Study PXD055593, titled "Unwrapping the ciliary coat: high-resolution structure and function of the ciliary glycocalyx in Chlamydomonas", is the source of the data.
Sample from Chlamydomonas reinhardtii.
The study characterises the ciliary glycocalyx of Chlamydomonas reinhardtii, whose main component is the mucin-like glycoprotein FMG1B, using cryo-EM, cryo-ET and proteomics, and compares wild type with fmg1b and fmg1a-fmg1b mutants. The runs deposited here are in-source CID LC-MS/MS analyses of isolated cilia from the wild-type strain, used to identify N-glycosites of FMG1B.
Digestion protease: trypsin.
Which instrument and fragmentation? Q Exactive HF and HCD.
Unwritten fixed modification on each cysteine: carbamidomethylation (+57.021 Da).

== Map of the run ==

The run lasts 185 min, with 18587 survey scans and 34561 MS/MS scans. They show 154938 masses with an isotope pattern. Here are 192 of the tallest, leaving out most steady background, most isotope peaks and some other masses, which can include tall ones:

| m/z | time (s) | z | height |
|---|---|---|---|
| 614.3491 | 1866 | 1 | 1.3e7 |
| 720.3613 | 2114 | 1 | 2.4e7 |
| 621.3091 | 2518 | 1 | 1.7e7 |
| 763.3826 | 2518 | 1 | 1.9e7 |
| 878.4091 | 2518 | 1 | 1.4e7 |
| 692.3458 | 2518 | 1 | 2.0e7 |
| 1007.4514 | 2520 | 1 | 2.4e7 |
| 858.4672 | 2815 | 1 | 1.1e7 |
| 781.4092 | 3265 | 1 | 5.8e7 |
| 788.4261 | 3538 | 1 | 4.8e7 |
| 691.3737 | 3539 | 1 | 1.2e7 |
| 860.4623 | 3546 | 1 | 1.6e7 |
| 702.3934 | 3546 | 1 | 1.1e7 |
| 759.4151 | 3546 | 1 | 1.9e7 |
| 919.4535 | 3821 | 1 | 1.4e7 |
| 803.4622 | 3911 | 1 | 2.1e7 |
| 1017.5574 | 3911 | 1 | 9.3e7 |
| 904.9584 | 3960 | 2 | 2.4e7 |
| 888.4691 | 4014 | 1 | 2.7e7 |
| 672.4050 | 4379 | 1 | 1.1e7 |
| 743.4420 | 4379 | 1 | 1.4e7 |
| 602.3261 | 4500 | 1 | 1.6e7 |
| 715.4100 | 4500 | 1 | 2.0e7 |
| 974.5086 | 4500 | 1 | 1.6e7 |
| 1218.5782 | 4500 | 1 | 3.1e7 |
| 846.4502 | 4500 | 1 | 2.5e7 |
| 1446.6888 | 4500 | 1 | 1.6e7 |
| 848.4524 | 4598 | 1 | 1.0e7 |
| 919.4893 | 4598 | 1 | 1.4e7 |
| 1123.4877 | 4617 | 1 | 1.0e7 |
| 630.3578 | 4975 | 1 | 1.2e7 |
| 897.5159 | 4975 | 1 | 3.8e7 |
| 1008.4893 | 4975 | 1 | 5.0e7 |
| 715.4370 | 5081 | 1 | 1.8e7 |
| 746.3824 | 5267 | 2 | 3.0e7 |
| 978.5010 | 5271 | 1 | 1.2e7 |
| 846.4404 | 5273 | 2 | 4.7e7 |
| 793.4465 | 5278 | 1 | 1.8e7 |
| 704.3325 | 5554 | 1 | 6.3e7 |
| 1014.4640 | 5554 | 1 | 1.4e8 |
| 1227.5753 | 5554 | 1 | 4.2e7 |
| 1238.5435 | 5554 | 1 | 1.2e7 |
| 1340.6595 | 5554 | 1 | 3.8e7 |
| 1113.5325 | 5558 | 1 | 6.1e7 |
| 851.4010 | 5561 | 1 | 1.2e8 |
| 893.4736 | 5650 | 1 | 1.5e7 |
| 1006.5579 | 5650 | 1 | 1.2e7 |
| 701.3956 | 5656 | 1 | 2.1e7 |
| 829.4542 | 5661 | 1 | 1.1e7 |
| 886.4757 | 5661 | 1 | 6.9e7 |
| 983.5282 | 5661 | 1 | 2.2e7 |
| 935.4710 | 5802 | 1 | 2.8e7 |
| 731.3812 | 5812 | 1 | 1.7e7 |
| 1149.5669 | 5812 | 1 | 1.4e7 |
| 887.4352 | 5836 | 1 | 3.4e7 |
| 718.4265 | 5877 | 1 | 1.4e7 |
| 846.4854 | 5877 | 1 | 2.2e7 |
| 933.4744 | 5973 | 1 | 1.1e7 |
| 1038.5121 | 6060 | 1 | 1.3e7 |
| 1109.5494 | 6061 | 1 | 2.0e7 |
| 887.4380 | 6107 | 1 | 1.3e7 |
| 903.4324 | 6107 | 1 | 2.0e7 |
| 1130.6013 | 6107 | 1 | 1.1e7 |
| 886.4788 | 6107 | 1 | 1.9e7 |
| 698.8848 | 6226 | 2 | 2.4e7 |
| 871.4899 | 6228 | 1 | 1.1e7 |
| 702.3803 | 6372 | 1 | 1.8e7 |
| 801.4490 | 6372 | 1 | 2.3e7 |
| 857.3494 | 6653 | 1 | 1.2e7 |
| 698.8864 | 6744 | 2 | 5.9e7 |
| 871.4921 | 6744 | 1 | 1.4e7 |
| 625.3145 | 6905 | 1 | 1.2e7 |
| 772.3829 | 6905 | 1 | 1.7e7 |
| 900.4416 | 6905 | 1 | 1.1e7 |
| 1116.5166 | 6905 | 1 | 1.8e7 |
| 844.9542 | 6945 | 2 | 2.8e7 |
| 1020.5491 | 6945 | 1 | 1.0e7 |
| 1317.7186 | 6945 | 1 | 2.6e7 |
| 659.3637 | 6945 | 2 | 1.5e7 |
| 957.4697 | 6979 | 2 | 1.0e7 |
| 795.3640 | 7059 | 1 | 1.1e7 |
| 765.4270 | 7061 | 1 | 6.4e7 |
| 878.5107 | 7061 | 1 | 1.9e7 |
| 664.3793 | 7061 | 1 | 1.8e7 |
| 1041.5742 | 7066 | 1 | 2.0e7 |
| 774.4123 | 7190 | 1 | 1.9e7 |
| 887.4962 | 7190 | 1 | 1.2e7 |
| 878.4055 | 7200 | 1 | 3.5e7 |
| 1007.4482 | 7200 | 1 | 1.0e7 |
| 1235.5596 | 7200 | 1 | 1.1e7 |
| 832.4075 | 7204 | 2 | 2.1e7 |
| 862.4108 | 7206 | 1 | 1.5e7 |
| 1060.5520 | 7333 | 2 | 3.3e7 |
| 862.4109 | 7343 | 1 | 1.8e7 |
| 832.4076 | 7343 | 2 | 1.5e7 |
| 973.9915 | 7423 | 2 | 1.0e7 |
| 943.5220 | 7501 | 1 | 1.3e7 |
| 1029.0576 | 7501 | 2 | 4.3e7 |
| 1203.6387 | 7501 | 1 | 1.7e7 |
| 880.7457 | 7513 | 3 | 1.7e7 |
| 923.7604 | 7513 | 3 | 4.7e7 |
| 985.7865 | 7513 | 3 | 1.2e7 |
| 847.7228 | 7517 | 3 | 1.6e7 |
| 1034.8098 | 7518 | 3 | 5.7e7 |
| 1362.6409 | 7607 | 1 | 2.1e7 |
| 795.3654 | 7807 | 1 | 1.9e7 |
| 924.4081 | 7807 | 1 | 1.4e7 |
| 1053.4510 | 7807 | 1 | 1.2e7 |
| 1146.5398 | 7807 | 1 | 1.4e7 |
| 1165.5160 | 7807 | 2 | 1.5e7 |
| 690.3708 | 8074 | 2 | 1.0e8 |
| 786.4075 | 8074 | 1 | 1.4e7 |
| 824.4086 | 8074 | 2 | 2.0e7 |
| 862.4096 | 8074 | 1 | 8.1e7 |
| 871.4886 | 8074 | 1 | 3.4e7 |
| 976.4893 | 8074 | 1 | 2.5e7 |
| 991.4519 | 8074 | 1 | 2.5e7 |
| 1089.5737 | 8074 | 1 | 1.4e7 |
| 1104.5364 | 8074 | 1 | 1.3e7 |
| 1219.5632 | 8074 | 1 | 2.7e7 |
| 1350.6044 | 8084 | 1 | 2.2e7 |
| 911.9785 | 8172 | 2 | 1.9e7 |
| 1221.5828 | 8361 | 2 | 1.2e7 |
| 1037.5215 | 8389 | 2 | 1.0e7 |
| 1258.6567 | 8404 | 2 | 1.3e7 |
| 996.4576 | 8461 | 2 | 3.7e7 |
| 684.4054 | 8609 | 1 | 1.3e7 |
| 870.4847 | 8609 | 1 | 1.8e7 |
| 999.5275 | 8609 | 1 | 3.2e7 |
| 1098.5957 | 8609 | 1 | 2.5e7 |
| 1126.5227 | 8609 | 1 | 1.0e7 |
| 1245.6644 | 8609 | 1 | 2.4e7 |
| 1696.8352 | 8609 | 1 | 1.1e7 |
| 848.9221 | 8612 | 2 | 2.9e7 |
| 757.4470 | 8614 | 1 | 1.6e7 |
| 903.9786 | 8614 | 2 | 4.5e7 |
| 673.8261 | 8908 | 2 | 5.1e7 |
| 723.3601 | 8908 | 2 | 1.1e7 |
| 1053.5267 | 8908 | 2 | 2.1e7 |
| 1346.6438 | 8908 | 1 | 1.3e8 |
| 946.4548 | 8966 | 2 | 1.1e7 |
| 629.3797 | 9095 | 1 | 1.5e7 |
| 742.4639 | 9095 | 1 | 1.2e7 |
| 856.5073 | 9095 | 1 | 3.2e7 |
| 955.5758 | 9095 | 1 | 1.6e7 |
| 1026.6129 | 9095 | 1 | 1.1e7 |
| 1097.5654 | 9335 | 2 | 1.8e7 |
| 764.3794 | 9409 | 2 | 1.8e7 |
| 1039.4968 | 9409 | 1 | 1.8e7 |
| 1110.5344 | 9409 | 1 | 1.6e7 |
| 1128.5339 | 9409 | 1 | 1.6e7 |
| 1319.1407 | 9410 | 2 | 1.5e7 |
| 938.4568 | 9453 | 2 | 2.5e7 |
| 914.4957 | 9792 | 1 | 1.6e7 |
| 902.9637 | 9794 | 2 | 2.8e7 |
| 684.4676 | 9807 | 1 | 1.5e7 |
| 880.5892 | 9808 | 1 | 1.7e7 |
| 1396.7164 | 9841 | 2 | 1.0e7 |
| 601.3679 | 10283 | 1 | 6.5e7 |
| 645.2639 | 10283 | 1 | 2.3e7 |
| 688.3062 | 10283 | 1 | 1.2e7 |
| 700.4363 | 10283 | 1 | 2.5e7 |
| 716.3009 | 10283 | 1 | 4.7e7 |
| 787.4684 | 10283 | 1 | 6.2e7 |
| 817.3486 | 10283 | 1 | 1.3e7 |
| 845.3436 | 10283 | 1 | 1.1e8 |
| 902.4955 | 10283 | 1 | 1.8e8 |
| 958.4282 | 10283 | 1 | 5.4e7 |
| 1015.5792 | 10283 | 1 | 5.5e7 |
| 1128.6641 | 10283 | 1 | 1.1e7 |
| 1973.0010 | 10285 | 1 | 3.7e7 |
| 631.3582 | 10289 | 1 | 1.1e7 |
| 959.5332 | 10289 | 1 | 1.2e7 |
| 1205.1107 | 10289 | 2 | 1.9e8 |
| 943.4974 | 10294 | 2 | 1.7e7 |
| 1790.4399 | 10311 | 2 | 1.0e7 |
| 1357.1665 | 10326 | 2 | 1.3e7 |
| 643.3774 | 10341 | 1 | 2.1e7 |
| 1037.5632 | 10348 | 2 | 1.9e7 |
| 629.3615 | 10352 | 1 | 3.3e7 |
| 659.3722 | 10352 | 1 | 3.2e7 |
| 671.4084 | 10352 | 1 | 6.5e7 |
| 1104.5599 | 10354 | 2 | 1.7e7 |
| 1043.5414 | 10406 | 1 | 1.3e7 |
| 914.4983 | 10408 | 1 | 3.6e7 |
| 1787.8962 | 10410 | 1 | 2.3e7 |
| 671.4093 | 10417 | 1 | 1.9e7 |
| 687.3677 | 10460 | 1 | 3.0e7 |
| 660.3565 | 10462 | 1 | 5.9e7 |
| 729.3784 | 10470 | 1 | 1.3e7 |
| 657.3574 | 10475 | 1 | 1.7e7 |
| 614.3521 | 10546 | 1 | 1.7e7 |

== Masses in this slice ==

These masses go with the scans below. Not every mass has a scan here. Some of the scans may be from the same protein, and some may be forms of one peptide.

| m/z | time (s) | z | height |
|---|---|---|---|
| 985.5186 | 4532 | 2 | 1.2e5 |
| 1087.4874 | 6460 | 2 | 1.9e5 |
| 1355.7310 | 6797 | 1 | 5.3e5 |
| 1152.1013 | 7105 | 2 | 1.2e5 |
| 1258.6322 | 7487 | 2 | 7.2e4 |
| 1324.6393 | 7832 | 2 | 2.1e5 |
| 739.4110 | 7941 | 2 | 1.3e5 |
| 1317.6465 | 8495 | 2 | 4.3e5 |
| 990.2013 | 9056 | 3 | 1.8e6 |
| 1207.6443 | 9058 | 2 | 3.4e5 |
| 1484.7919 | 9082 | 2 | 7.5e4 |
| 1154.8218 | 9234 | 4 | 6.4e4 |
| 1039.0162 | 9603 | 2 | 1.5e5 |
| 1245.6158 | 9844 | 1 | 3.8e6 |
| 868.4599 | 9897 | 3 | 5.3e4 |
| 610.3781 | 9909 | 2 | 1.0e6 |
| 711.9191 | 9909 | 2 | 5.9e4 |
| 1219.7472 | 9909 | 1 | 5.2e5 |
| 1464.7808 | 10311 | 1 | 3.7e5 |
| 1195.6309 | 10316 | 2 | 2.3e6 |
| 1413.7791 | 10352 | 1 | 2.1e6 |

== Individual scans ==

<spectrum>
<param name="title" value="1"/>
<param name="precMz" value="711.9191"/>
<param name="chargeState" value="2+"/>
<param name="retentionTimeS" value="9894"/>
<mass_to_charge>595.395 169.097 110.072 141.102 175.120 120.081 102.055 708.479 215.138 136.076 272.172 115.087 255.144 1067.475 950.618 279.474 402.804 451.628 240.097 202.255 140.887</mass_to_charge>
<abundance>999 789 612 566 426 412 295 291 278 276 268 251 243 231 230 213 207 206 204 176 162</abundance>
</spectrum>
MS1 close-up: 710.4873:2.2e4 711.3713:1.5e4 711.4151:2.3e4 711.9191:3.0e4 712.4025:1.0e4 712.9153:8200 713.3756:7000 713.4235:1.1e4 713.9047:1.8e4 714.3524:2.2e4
Fragment matches: 175.12 y1+ +R, 272.17 y2+ +P, 595.40 y5+ +PLL, 708.48 y6+ +I, 255.14 y2-NH3+, 102.06 imm E
Leading candidate: AMPATELIPLLPR as its M+1 isotope, 90%
Source protein: Calcium-transporting ATPase (CHLRE_02g145100v5, A0A2K3E3U6)

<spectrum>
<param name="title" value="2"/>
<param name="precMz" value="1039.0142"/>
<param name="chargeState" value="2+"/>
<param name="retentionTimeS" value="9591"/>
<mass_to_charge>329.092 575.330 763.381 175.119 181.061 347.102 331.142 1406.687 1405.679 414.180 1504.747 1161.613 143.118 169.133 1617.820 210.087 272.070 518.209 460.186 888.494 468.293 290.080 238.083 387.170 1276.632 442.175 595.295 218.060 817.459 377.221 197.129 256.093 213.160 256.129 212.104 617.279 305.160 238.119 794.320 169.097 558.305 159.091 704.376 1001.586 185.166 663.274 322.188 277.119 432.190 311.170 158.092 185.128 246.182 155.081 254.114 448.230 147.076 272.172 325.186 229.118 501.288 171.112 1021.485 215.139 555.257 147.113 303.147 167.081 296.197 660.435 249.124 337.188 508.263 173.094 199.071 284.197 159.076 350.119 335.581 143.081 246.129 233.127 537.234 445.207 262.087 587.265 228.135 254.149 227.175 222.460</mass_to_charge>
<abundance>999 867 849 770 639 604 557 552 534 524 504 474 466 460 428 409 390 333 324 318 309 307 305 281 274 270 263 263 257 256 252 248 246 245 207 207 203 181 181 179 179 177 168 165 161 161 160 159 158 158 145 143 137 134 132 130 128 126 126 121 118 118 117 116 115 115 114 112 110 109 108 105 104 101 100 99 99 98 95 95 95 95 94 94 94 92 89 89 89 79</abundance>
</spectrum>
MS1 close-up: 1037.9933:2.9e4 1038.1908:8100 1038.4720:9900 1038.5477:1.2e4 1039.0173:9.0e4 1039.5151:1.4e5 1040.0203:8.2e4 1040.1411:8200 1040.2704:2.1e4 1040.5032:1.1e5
Fragment matches: 175.12 y1+ +R, 322.19 y2+ +F, 575.33 y5+ +GPV, 704.38 y6+ +E, 817.46 y7+ +L, 888.49 y8+ +A, 1001.59 y9+ +I, 501.29 y9++, 1161.61 y10+ +C, 1276.63 y11+ +D, 1405.68 y12+ +E, 1504.75 y13+ +V, 1617.82 y14+ +L, 290.08 b2+ +EC, 347.10 b3+ +G, 460.19 b4+ +I, 158.09 y1-NH3+, 305.16 y2-NH3+, 558.31 y5-NH3+, 272.07 b2-H2O+, 329.09 b3-H2O+, 442.18 b4-H2O+, 555.26 b5-H2O+, 262.09 a2+, 432.19 a4+, 254.15 int GPV, 284.20 int GIL, 331.14 int CGI, 1406.69 y12+ 13C
Leading candidate: ECGILVEDCIALEGPVFR, 99%
Source protein: Calcium-transporting ATPase (CHLRE_02g145100v5, A0A2K3E3U6)

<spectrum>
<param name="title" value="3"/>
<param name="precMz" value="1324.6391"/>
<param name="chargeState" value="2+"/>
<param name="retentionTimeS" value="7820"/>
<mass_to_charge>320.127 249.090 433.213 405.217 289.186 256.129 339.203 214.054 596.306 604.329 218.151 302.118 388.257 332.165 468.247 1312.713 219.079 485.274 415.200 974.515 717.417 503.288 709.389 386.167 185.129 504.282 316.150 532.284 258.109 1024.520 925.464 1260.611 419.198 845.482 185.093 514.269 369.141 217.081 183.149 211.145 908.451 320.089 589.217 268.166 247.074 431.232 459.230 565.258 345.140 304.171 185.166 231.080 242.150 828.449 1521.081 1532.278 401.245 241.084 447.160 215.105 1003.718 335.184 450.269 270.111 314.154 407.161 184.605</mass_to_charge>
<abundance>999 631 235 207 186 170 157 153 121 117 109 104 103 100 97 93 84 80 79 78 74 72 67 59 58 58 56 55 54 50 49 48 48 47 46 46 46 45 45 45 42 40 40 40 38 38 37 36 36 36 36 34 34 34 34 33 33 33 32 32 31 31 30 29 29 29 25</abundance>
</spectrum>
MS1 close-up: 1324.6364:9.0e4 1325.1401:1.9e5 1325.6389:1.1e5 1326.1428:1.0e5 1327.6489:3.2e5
Fragment matches: 218.15 y2+ +AK, 289.19 y3+ +A, 388.26 y4+ +V, 503.29 y5+ +D, 604.33 y6+ +T, 717.42 y7+ +L, 845.48 y8+ +Q, 974.52 y9+ +E, 1312.71 y12+ +PLQ, 249.09 b2+ +TM[Oxidation], 320.13 b3+ +A, 433.21 b4+ +L, 532.28 b5+ +V, 485.27 y5-H2O+, 828.45 y8-NH3+, 185.09 b2-CH4SO+, 231.08 b2-H2O+, 256.13 b3-CH4SO+, 302.12 b3-H2O+, 415.20 b4-H2O+, 514.27 b5-H2O+, 405.22 a4+, 183.15 int PL-CO, 185.13 int AL, 211.15 int PL, 215.11 int DV, 217.08 int SE, 219.08 int M[Oxidation]A, 242.15 int LQ, 258.11 int QE, 316.15 int VSE, 332.17 int M[Oxidation]AL, 339.20 int PLQ, 345.14 int SEAG, 386.17 int QEQ, 431.23 int M[Oxidation]ALV, 468.25 int PLQE, 596.31 int PLQEQ, 709.39 int PLQEQL
Leading candidate: TM[Oxidation]ALVSEAGDDETPLQEQLTDVAAK, 99%
Source protein: Calcium-transporting ATPase (CHLRE_02g145100v5, A0A2K3E3U6)

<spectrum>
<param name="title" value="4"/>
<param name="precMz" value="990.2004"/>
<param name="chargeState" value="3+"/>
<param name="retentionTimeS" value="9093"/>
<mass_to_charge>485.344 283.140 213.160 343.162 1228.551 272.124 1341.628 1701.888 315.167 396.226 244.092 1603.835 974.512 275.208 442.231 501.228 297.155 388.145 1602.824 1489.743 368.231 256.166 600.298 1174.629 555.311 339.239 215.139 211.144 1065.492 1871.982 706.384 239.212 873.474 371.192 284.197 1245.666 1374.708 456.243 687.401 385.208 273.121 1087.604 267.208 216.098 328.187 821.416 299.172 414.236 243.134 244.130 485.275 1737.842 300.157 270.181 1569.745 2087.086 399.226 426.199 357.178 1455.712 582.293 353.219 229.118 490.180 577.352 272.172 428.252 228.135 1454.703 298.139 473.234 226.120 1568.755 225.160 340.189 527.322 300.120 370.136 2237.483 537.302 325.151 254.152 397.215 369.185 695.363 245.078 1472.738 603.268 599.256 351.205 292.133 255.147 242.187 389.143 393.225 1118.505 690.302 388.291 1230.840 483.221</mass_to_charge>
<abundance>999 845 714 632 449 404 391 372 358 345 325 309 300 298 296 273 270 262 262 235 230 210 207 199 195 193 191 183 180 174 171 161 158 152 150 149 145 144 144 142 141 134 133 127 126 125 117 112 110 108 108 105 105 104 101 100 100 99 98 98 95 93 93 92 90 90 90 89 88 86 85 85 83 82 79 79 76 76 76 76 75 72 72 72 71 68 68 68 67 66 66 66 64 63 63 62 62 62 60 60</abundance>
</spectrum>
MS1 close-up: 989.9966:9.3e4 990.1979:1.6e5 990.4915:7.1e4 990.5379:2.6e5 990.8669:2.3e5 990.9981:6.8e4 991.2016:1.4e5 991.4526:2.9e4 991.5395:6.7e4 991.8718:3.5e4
Fragment matches: 275.21 y2+ +KK, 388.29 y3+ +I, 485.34 y4+ +P, 687.40 y6+ +SD, 873.47 y8+ +GE, 974.51 y9+ +T, 1087.60 y10+ +L, 1174.63 y11+ +S, 1245.67 y12+ +A, 1374.71 y13+ +E, 1489.74 y14+ +D, 1602.82 y15+ +L, 1701.89 y16+ +V, 1871.98 y18+ +GI, 2087.09 y20+ +SQ, 213.16 b2+ +VI, 284.20 b3+ +A, 399.23 b4+ +D, 456.24 b5+ +G, 555.31 b6+ +V, 537.30 b6-H2O+, 428.25 a5+, 527.32 a6+, 244.09 int ADG, 256.17 int GVV, 270.18 int GIV, 272.12 int DGV, 273.12 int SQG, 299.17 int QGI, 300.12 int SDP, 300.16 int IAD, 328.19 int VID, 339.24 int PIK, 343.16 int ADGV, 357.18 int IADG, 371.19 int DGVV, 388.15 int DSQG, 1603.84 y15+ 13C
Leading candidate: VIADGVVIDSQGIVLDEASLTGESDPIKK, 99%
Source protein: Calcium-transporting ATPase (CHLRE_02g145100v5, A0A2K3E3U6)

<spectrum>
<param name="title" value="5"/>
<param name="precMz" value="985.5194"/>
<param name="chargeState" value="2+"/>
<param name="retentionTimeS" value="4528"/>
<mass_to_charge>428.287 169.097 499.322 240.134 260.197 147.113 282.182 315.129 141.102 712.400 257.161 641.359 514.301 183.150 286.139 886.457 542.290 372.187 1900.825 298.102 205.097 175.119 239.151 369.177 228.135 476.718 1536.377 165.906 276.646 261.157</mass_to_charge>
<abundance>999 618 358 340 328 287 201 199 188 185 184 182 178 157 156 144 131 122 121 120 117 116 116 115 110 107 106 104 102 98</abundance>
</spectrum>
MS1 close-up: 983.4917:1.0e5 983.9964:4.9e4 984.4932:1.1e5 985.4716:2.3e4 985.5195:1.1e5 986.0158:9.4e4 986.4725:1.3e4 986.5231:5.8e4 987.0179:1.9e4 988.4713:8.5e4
Fragment matches: 147.11 y1+ +K, 260.20 y2+ +L, 428.29 y4+ +PA, 499.32 y5+ +A, 886.46 y9+, 257.16 b2+ +KQ, 542.29 b5+ +GEV, 641.36 b6+ +V, 712.40 b7+ +A, 239.15 b2-H2O+, 240.13 b2-NH3+, 514.30 a5+, 141.10 int AP-CO, 169.10 int AP, 282.18 int PAL, 286.14 int GEV, 315.13 int QGE
Leading candidate: KQGEVVAVTGDGTNDAPALK, 90%
Source protein: Calcium-transporting ATPase (CHLRE_02g145100v5, A0A2K3E3U6)

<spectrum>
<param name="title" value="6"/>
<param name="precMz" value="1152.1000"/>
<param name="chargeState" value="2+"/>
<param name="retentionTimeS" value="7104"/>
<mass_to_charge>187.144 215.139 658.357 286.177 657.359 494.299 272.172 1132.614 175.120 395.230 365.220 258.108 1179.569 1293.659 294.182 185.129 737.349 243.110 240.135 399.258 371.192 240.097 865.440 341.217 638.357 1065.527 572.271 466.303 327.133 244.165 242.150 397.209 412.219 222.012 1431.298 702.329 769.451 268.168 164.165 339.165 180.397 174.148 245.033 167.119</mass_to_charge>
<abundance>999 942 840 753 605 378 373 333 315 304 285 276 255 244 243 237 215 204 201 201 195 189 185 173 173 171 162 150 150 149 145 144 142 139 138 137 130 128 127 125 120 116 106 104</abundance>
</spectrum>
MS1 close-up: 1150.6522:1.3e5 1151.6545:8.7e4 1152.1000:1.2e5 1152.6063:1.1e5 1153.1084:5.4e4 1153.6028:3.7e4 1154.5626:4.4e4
Fragment matches: 294.18 y2+ +FK, 365.22 y3+ +A, 737.35 y6+ +DQE, 865.44 y7+ +K, 1065.53 y9+ +AE, 1179.57 y10+ +N, 215.14 b2+ +TI, 286.18 b3+ +A, 399.26 b4+ +L, 769.45 b7+ +EQL, 268.17 b3-H2O+, 638.36 b6-H2O+, 187.14 a2+, 185.13 int IA, 240.10 int EQ-H2O, 242.15 int QL, 243.11 int NQ, 258.11 int EQ, 371.19 int LEQ
Leading candidate: TIALEQLNQINAEKDQEAFK, 99%
Source protein: Calcium-transporting ATPase (CHLRE_02g145100v5, A0A2K3E3U6)

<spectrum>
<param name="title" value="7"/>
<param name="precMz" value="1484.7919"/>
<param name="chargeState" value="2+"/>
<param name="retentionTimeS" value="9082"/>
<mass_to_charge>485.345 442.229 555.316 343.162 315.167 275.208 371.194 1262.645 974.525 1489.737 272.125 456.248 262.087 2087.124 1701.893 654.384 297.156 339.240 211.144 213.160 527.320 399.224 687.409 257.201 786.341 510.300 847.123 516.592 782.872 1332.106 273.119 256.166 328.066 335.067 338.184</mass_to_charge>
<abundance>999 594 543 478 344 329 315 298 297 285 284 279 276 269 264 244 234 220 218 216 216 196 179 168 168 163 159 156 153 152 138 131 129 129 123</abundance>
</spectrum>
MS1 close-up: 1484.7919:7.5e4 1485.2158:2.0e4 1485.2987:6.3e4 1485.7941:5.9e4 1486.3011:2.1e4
The same neutral mass as scan 4, in a different charge state and at about the same time. Recurring here: that scan's b5+, b6+, y2+, y4+, y6+, y9+, y14+ and y16+.
Fragment matches: 275.21 y2+ +KK, 485.35 y4+ +PI, 687.41 y6+ +SD, 974.53 y9+ +TGE, 1489.74 y14+, 1701.89 y16+ +VL, 213.16 b2+ +VI, 399.22 b4+ +AD, 456.25 b5+ +G, 555.32 b6+ +V, 654.38 b7+ +V, 527.32 a6+, 211.14 int PI, 256.17 int GVV, 272.13 int DGV, 273.12 int SQG, 339.24 int PIK, 343.16 int ADGV, 371.19 int DGVV
Leading candidate: VIADGVVIDSQGIVLDEASLTGESDPIKK, 90%
Source protein: Calcium-transporting ATPase (CHLRE_02g145100v5, A0A2K3E3U6)

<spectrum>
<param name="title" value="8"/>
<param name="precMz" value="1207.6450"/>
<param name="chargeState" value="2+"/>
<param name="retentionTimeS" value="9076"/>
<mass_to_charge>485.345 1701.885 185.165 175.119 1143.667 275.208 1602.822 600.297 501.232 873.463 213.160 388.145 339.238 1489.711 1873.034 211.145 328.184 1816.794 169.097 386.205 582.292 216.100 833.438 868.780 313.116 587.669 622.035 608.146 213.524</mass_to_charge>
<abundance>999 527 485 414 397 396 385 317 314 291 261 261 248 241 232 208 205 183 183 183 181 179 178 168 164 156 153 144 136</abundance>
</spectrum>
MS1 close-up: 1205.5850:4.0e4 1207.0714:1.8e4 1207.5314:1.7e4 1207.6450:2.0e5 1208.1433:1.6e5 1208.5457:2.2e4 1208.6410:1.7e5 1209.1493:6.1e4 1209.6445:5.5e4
Against scan 7, the neutral mass is about 554.29 Da lighter. The peaks in common include that scan's b2+, y2+, y4+, y14+ and y16+.
Fragment matches: 275.21 y2+ +KK, 485.35 y4+ +PI, 873.46 y8+, 1489.71 y14+, 1602.82 y15+ +L, 1701.89 y16+ +V, 213.16 b2+ +VI, 328.18 b3+ +D, 600.30 b6+ +SQG, 582.29 b6-H2O+, 185.17 a2+, 211.15 int PI, 339.24 int PIK, 386.21 int SQGI, 388.15 int DSQG
Leading candidate: VIDSQGIVLDEASLTGESDPIKK, 60%; or VIDSQGLVLDEASLTGESDPIKK, 25%
Mass alone cannot separate the I and L versions.
Source protein: Calcium-transporting ATPase (CHLRE_02g145100v5, A0A2K3E3U6)

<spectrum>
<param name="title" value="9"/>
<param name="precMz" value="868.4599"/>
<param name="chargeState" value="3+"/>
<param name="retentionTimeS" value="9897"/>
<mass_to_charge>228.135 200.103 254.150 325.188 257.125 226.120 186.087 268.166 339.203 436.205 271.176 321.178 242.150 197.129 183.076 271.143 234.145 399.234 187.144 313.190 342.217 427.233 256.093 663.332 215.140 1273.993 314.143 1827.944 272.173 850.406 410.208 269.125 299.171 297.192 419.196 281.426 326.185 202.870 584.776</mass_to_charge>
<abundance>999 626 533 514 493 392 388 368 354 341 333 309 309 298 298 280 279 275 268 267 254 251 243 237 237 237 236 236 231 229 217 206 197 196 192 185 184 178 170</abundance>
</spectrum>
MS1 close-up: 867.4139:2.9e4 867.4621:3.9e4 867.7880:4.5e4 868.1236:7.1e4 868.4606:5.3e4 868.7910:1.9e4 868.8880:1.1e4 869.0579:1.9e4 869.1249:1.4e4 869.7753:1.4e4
Fragment matches: 234.15 y2+ +SK, 321.18 y3+ +S, 436.21 y4+ +D, 663.33 y7+ +AGV, 228.14 b3+ +LGG, 299.17 b4+ +A, 427.23 b6+ +AG, 271.18 a4+, 399.23 a6+, 186.09 int GGA, 200.10 int GAA, 242.15 int AGI, 257.13 int GGAA, 271.14 int AQA, 313.19 int IAQ
Leading candidate: LGGAAGIAQALGTDLKEGLSDAGVDSSK as its M+2 isotope, 90%
Source protein: Calcium-transporting ATPase (CHLRE_02g145100v5, A0A2K3E3U6)

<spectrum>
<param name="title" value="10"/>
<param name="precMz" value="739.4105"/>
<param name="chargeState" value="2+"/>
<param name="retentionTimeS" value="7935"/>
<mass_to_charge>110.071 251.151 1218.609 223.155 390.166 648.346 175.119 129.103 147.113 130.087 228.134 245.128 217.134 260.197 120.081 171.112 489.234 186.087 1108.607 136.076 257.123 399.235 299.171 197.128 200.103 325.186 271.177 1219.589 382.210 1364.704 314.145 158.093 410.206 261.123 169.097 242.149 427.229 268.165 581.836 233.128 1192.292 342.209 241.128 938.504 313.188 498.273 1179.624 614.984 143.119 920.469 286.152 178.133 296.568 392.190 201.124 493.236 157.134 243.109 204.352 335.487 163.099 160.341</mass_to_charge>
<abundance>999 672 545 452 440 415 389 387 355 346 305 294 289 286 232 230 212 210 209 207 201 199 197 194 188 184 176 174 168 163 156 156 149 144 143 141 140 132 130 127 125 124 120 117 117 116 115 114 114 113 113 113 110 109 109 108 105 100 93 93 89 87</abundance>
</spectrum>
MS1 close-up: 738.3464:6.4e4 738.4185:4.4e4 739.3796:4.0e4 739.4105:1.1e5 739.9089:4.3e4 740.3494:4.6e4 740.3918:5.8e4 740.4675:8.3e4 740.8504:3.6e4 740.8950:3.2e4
Fragment matches: 147.11 y1+ +K, 260.20 y2+ +L, 1108.61 y11+, 1179.62 y12+ +A, 1364.70 y15+ +GGA, 171.11 b2+ +LG, 228.13 b3+ +G, 299.17 b4+ +A, 427.23 b6+ +AG, 1218.61 b14+, 129.10 y1-H2O+, 130.09 y1-NH3+, 143.12 a2+, 271.18 a4+, 399.24 a6+, 186.09 int GGA, 200.10 int GAA, 242.15 int AGI, 257.12 int GGAA, 313.19 int IAQ
Leading candidate: LGGAAGIAQALGTDLK, carrying a sodium ion in place of a proton (+21.982 Da) at an undetermined site, 90%
Source protein: Calcium-transporting ATPase (CHLRE_02g145100v5, A0A2K3E3U6)

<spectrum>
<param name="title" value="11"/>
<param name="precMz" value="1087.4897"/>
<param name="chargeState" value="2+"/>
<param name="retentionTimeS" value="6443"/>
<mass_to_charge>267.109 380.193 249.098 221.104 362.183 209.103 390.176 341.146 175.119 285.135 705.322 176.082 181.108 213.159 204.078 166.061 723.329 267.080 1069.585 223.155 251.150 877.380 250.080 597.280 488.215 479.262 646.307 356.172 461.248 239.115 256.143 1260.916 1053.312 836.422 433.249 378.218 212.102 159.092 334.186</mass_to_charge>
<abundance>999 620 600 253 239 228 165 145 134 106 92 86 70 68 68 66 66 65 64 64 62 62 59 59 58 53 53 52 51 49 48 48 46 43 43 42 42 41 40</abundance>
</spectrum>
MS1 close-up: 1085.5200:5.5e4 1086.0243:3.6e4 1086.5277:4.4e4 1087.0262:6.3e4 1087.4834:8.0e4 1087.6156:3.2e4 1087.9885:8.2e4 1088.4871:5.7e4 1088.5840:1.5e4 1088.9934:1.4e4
Fragment matches: 390.18 y3+ +HAY, 877.38 y7+, 267.11 b2+ +EH, 380.19 b3+ +L, 479.26 b4+ +V, 723.33 b6+ +ED, 836.42 b7+ +L, 249.10 b2-H2O+, 362.18 b3-H2O+, 461.25 b4-H2O+, 705.32 b6-H2O+, 239.12 a2+, 181.11 int HA-CO, 209.10 int HA, 212.10 int PN, 213.16 int LV, 223.16 int HL-CO, 251.15 int HL, 285.14 int FH, 341.15 int PNE, 356.17 int FHA, 488.22 int PNEF
Leading candidate: EHLVEDLETGSSPNEFHAY, 90%
Source protein: Calcium-transporting ATPase (CHLRE_02g145100v5, A0A2K3E3U6)

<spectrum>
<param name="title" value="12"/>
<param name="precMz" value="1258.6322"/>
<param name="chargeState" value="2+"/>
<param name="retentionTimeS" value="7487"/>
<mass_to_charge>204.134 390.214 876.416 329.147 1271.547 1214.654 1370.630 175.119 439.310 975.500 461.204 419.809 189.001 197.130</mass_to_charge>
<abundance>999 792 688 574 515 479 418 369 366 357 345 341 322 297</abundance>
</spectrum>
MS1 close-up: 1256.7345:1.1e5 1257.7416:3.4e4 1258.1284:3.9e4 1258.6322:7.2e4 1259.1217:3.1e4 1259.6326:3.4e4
Fragment matches: 204.13 y2+ +GK, 390.21 y3+ +W, 876.42 y8+, 975.50 y9+ +V, 1271.55 b13+, 1370.63 b14+ +V, 329.15 b4-H2O+
Leading candidate: SGTTVNEGSGHMLVVAVGVNSEWGK as its M+1 isotope, 90%
Source protein: Calcium-transporting ATPase (CHLRE_02g145100v5, A0A2K3E3U6)

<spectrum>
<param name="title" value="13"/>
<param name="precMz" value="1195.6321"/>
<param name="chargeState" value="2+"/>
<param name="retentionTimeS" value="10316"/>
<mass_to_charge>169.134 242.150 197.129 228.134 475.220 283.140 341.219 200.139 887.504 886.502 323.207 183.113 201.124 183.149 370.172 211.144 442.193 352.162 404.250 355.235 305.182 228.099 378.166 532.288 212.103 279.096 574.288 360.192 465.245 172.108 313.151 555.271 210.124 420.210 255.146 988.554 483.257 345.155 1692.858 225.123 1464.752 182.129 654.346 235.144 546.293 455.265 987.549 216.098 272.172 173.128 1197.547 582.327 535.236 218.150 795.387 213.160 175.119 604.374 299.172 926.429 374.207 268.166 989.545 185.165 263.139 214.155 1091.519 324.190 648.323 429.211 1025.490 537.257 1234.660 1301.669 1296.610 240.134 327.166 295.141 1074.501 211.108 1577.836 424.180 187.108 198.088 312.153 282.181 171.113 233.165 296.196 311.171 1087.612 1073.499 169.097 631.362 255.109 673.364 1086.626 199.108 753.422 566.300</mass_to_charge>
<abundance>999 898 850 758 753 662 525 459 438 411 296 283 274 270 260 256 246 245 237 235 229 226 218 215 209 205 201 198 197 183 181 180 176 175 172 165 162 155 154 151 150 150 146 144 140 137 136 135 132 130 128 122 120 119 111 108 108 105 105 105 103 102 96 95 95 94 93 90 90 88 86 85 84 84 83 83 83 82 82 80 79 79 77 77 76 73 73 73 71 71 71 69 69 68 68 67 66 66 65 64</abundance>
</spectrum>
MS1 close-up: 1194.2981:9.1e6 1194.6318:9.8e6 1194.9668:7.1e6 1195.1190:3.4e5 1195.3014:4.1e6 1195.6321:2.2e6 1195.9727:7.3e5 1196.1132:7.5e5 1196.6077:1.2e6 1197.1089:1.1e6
Fragment matches: 420.21 y4+, 535.24 y5+ +D, 648.32 y6+ +L, 795.39 y7+ +F, 926.43 y8+ +M, 1025.49 y9+ +V, 1197.55 y11+ +GD, 1296.61 y12+ +V, 228.13 b2+ +QV, 341.22 b3+ +L, 210.12 b2-H2O+, 211.11 b2-NH3+, 323.21 b3-H2O+, 324.19 b3-NH3+, 1577.84 b15-NH3+, 200.14 a2+
Leading candidate: QVLVPNTEIVVGDVMFLDTGDK as its M+1 isotope, 75%; or QVLVPN[Deamidated]TEIVVGDVMFLDTGDK, 15%
The 1 Da shift has two readings: isotope or deamidation.
Source protein: Calcium-transporting ATPase (CHLRE_02g145100v5, A0A2K3E3U6)

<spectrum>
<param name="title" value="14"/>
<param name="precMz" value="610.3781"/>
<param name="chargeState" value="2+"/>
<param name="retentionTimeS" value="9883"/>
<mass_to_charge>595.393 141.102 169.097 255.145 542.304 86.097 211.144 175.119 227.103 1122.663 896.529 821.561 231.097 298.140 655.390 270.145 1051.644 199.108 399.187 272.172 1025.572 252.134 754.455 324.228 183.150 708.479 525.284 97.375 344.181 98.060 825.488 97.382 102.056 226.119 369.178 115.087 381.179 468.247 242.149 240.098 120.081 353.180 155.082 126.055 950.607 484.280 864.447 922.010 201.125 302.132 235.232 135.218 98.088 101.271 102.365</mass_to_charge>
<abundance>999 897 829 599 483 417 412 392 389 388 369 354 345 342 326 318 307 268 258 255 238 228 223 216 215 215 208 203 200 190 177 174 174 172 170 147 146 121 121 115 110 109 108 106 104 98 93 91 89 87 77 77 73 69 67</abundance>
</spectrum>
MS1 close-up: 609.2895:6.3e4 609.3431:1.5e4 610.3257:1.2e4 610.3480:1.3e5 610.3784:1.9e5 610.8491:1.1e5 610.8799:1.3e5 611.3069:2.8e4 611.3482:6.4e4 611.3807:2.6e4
Fragment matches: 175.12 y1+ +R, 272.17 y2+ +P, 595.39 y5+ +PLL, 708.48 y6+ +I, 821.56 y7+ +L, 950.61 y8+ +E, 1051.64 y9+ +T, 169.10 b2+ +PA, 270.15 b3+ +T, 399.19 b4+ +E, 255.15 y2-NH3+, 252.13 b3-H2O+, 381.18 b4-H2O+, 141.10 a2+, 242.15 a3+, 183.15 int IP-CO, 211.14 int IP, 231.10 int TE, 302.13 int ATE, 324.23 int LIP, 344.18 int TEL, 86.10 imm L/I, 102.06 imm E
Leading candidate: PATELIPLLPR, 99%
Source protein: Calcium-transporting ATPase (CHLRE_02g145100v5, A0A2K3E3U6)

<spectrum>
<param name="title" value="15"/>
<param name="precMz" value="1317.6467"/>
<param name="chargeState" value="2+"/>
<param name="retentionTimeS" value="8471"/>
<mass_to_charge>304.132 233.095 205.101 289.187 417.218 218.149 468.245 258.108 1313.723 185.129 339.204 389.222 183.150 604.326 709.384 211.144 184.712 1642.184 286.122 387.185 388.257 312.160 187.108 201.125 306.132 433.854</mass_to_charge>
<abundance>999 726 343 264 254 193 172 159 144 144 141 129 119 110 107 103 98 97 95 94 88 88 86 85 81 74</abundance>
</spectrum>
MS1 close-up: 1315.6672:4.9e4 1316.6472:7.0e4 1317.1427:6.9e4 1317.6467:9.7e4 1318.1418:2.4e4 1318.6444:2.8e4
Fragment matches: 218.15 y2+ +AK, 289.19 y3+ +A, 388.26 y4+ +V, 604.33 y6+ +TD, 233.10 b2+ +TM, 304.13 b3+ +A, 417.22 b4+ +L, 201.13 y2-NH3+, 286.12 b3-H2O+, 205.10 a2+, 389.22 a4+, 183.15 int PL-CO, 185.13 int AL, 187.11 int VS, 211.14 int PL, 258.11 int QE, 339.20 int PLQ, 387.19 int VSEA, 468.25 int PLQE, 709.38 int PLQEQL
Leading candidate: TMALVSEAGDDETPLQEQLTDVAAK as its M+2 isotope, 85%
Source protein: Calcium-transporting ATPase (CHLRE_02g145100v5, A0A2K3E3U6)

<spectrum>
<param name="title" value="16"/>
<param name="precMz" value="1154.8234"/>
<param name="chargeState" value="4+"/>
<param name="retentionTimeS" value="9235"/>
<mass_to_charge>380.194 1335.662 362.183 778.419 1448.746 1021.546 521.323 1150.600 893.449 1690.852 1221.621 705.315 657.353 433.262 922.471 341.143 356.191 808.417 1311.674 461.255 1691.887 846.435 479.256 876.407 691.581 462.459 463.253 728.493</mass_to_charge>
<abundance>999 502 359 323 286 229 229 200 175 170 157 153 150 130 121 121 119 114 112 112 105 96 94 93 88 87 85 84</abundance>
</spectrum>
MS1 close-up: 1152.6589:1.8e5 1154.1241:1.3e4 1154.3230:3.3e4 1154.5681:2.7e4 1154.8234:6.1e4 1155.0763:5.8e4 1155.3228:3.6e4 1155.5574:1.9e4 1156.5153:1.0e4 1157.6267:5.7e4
Fragment matches: 521.32 y4+, 778.42 y6+ +QE, 893.45 y7+ +D, 1021.55 y8+ +K, 1150.60 y9+ +E, 1221.62 y10+ +A, 1335.66 y11+ +N, 1448.75 y12+ +I, 1690.85 y14+ +NQ, 1311.67 y22++, 380.19 b3+ +EHL, 479.26 b4+ +V, 433.26 y3-NH3+, 362.18 b3-H2O+, 461.26 b4-H2O+, 705.32 b6-H2O+, 341.14 int PNE, 356.19 int QLN
Leading candidate: EHLVEDLETGSSPNEFHAYTIALEQLNQINAEKDQEAFKR as its M+2 isotope, 75%; or EHLVEDLETGSSPN[Deamidated]EFHAYTIALEQLNQINAEKDQEAFKR as its M+1 isotope, 10%
The 1 Da shift has two readings: isotope or deamidation.
Source protein: Calcium-transporting ATPase (CHLRE_02g145100v5, A0A2K3E3U6)

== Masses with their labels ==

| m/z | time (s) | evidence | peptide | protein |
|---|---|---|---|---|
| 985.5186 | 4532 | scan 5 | KQGEVVAVTGDGTNDAPALK | Calcium-transporting ATPase (A0A2K3E3U6) |
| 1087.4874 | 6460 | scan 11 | EHLVEDLETGSSPNEFHAY | Calcium-transporting ATPase (A0A2K3E3U6) |
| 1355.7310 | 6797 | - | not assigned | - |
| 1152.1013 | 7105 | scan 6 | TIALEQLNQINAEKDQEAFK | Calcium-transporting ATPase (A0A2K3E3U6) |
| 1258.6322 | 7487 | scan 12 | SGTTVNEGSGHMLVVAVGVNSEWGK as its M+1 isotope | Calcium-transporting ATPase (A0A2K3E3U6) |
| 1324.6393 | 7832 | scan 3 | TM[Oxidation]ALVSEAGDDETPLQEQLTDVAAK | Calcium-transporting ATPase (A0A2K3E3U6) |
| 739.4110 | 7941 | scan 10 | LGGAAGIAQALGTDLK with a sodium ion in place of a proton (+21.982 Da); the site is not settled | Calcium-transporting ATPase (A0A2K3E3U6) |
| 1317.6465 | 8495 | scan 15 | TMALVSEAGDDETPLQEQLTDVAAK as its M+2 isotope | Calcium-transporting ATPase (A0A2K3E3U6) |
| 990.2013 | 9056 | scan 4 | VIADGVVIDSQGIVLDEASLTGESDPIKK | Calcium-transporting ATPase (A0A2K3E3U6) |
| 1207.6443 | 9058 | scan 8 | VIDSQGIVLDEASLTGESDPIKK (I or L uncertain) | Calcium-transporting ATPase (A0A2K3E3U6) |
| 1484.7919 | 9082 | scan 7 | VIADGVVIDSQGIVLDEASLTGESDPIKK | Calcium-transporting ATPase (A0A2K3E3U6) |
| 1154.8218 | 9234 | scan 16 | EHLVEDLETGSSPNEFHAYTIALEQLNQINAEKDQEAFKR as its M+2 isotope (uncertain) | Calcium-transporting ATPase (A0A2K3E3U6) |
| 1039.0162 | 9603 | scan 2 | ECGILVEDCIALEGPVFR | Calcium-transporting ATPase (A0A2K3E3U6) |
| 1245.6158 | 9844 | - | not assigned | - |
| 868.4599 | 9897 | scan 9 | LGGAAGIAQALGTDLKEGLSDAGVDSSK as its M+2 isotope | Calcium-transporting ATPase (A0A2K3E3U6) |
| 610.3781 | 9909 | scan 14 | PATELIPLLPR | Calcium-transporting ATPase (A0A2K3E3U6) |
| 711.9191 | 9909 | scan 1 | AMPATELIPLLPR as its M+1 isotope | Calcium-transporting ATPase (A0A2K3E3U6) |
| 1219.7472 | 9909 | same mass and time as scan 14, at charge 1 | PATELIPLLPR | Calcium-transporting ATPase (A0A2K3E3U6) |
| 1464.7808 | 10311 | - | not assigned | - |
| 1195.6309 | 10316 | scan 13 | QVLVPNTEIVVGDVMFLDTGDK as its M+1 isotope (uncertain) | Calcium-transporting ATPase (A0A2K3E3U6) |
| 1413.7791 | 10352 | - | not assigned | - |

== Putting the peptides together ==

- Scans 1, 2, 3, 4, 5, 6, 7, 8, 9, 10, 11, 12, 13, 14, 15 and 16: 14 peptides of Calcium-transporting ATPase (CHLRE_02g145100v5, A0A2K3E3U6). These scans cover residues 4-71, 174-224, 234-283, 622-652 and 673-692 of its 1184 residues.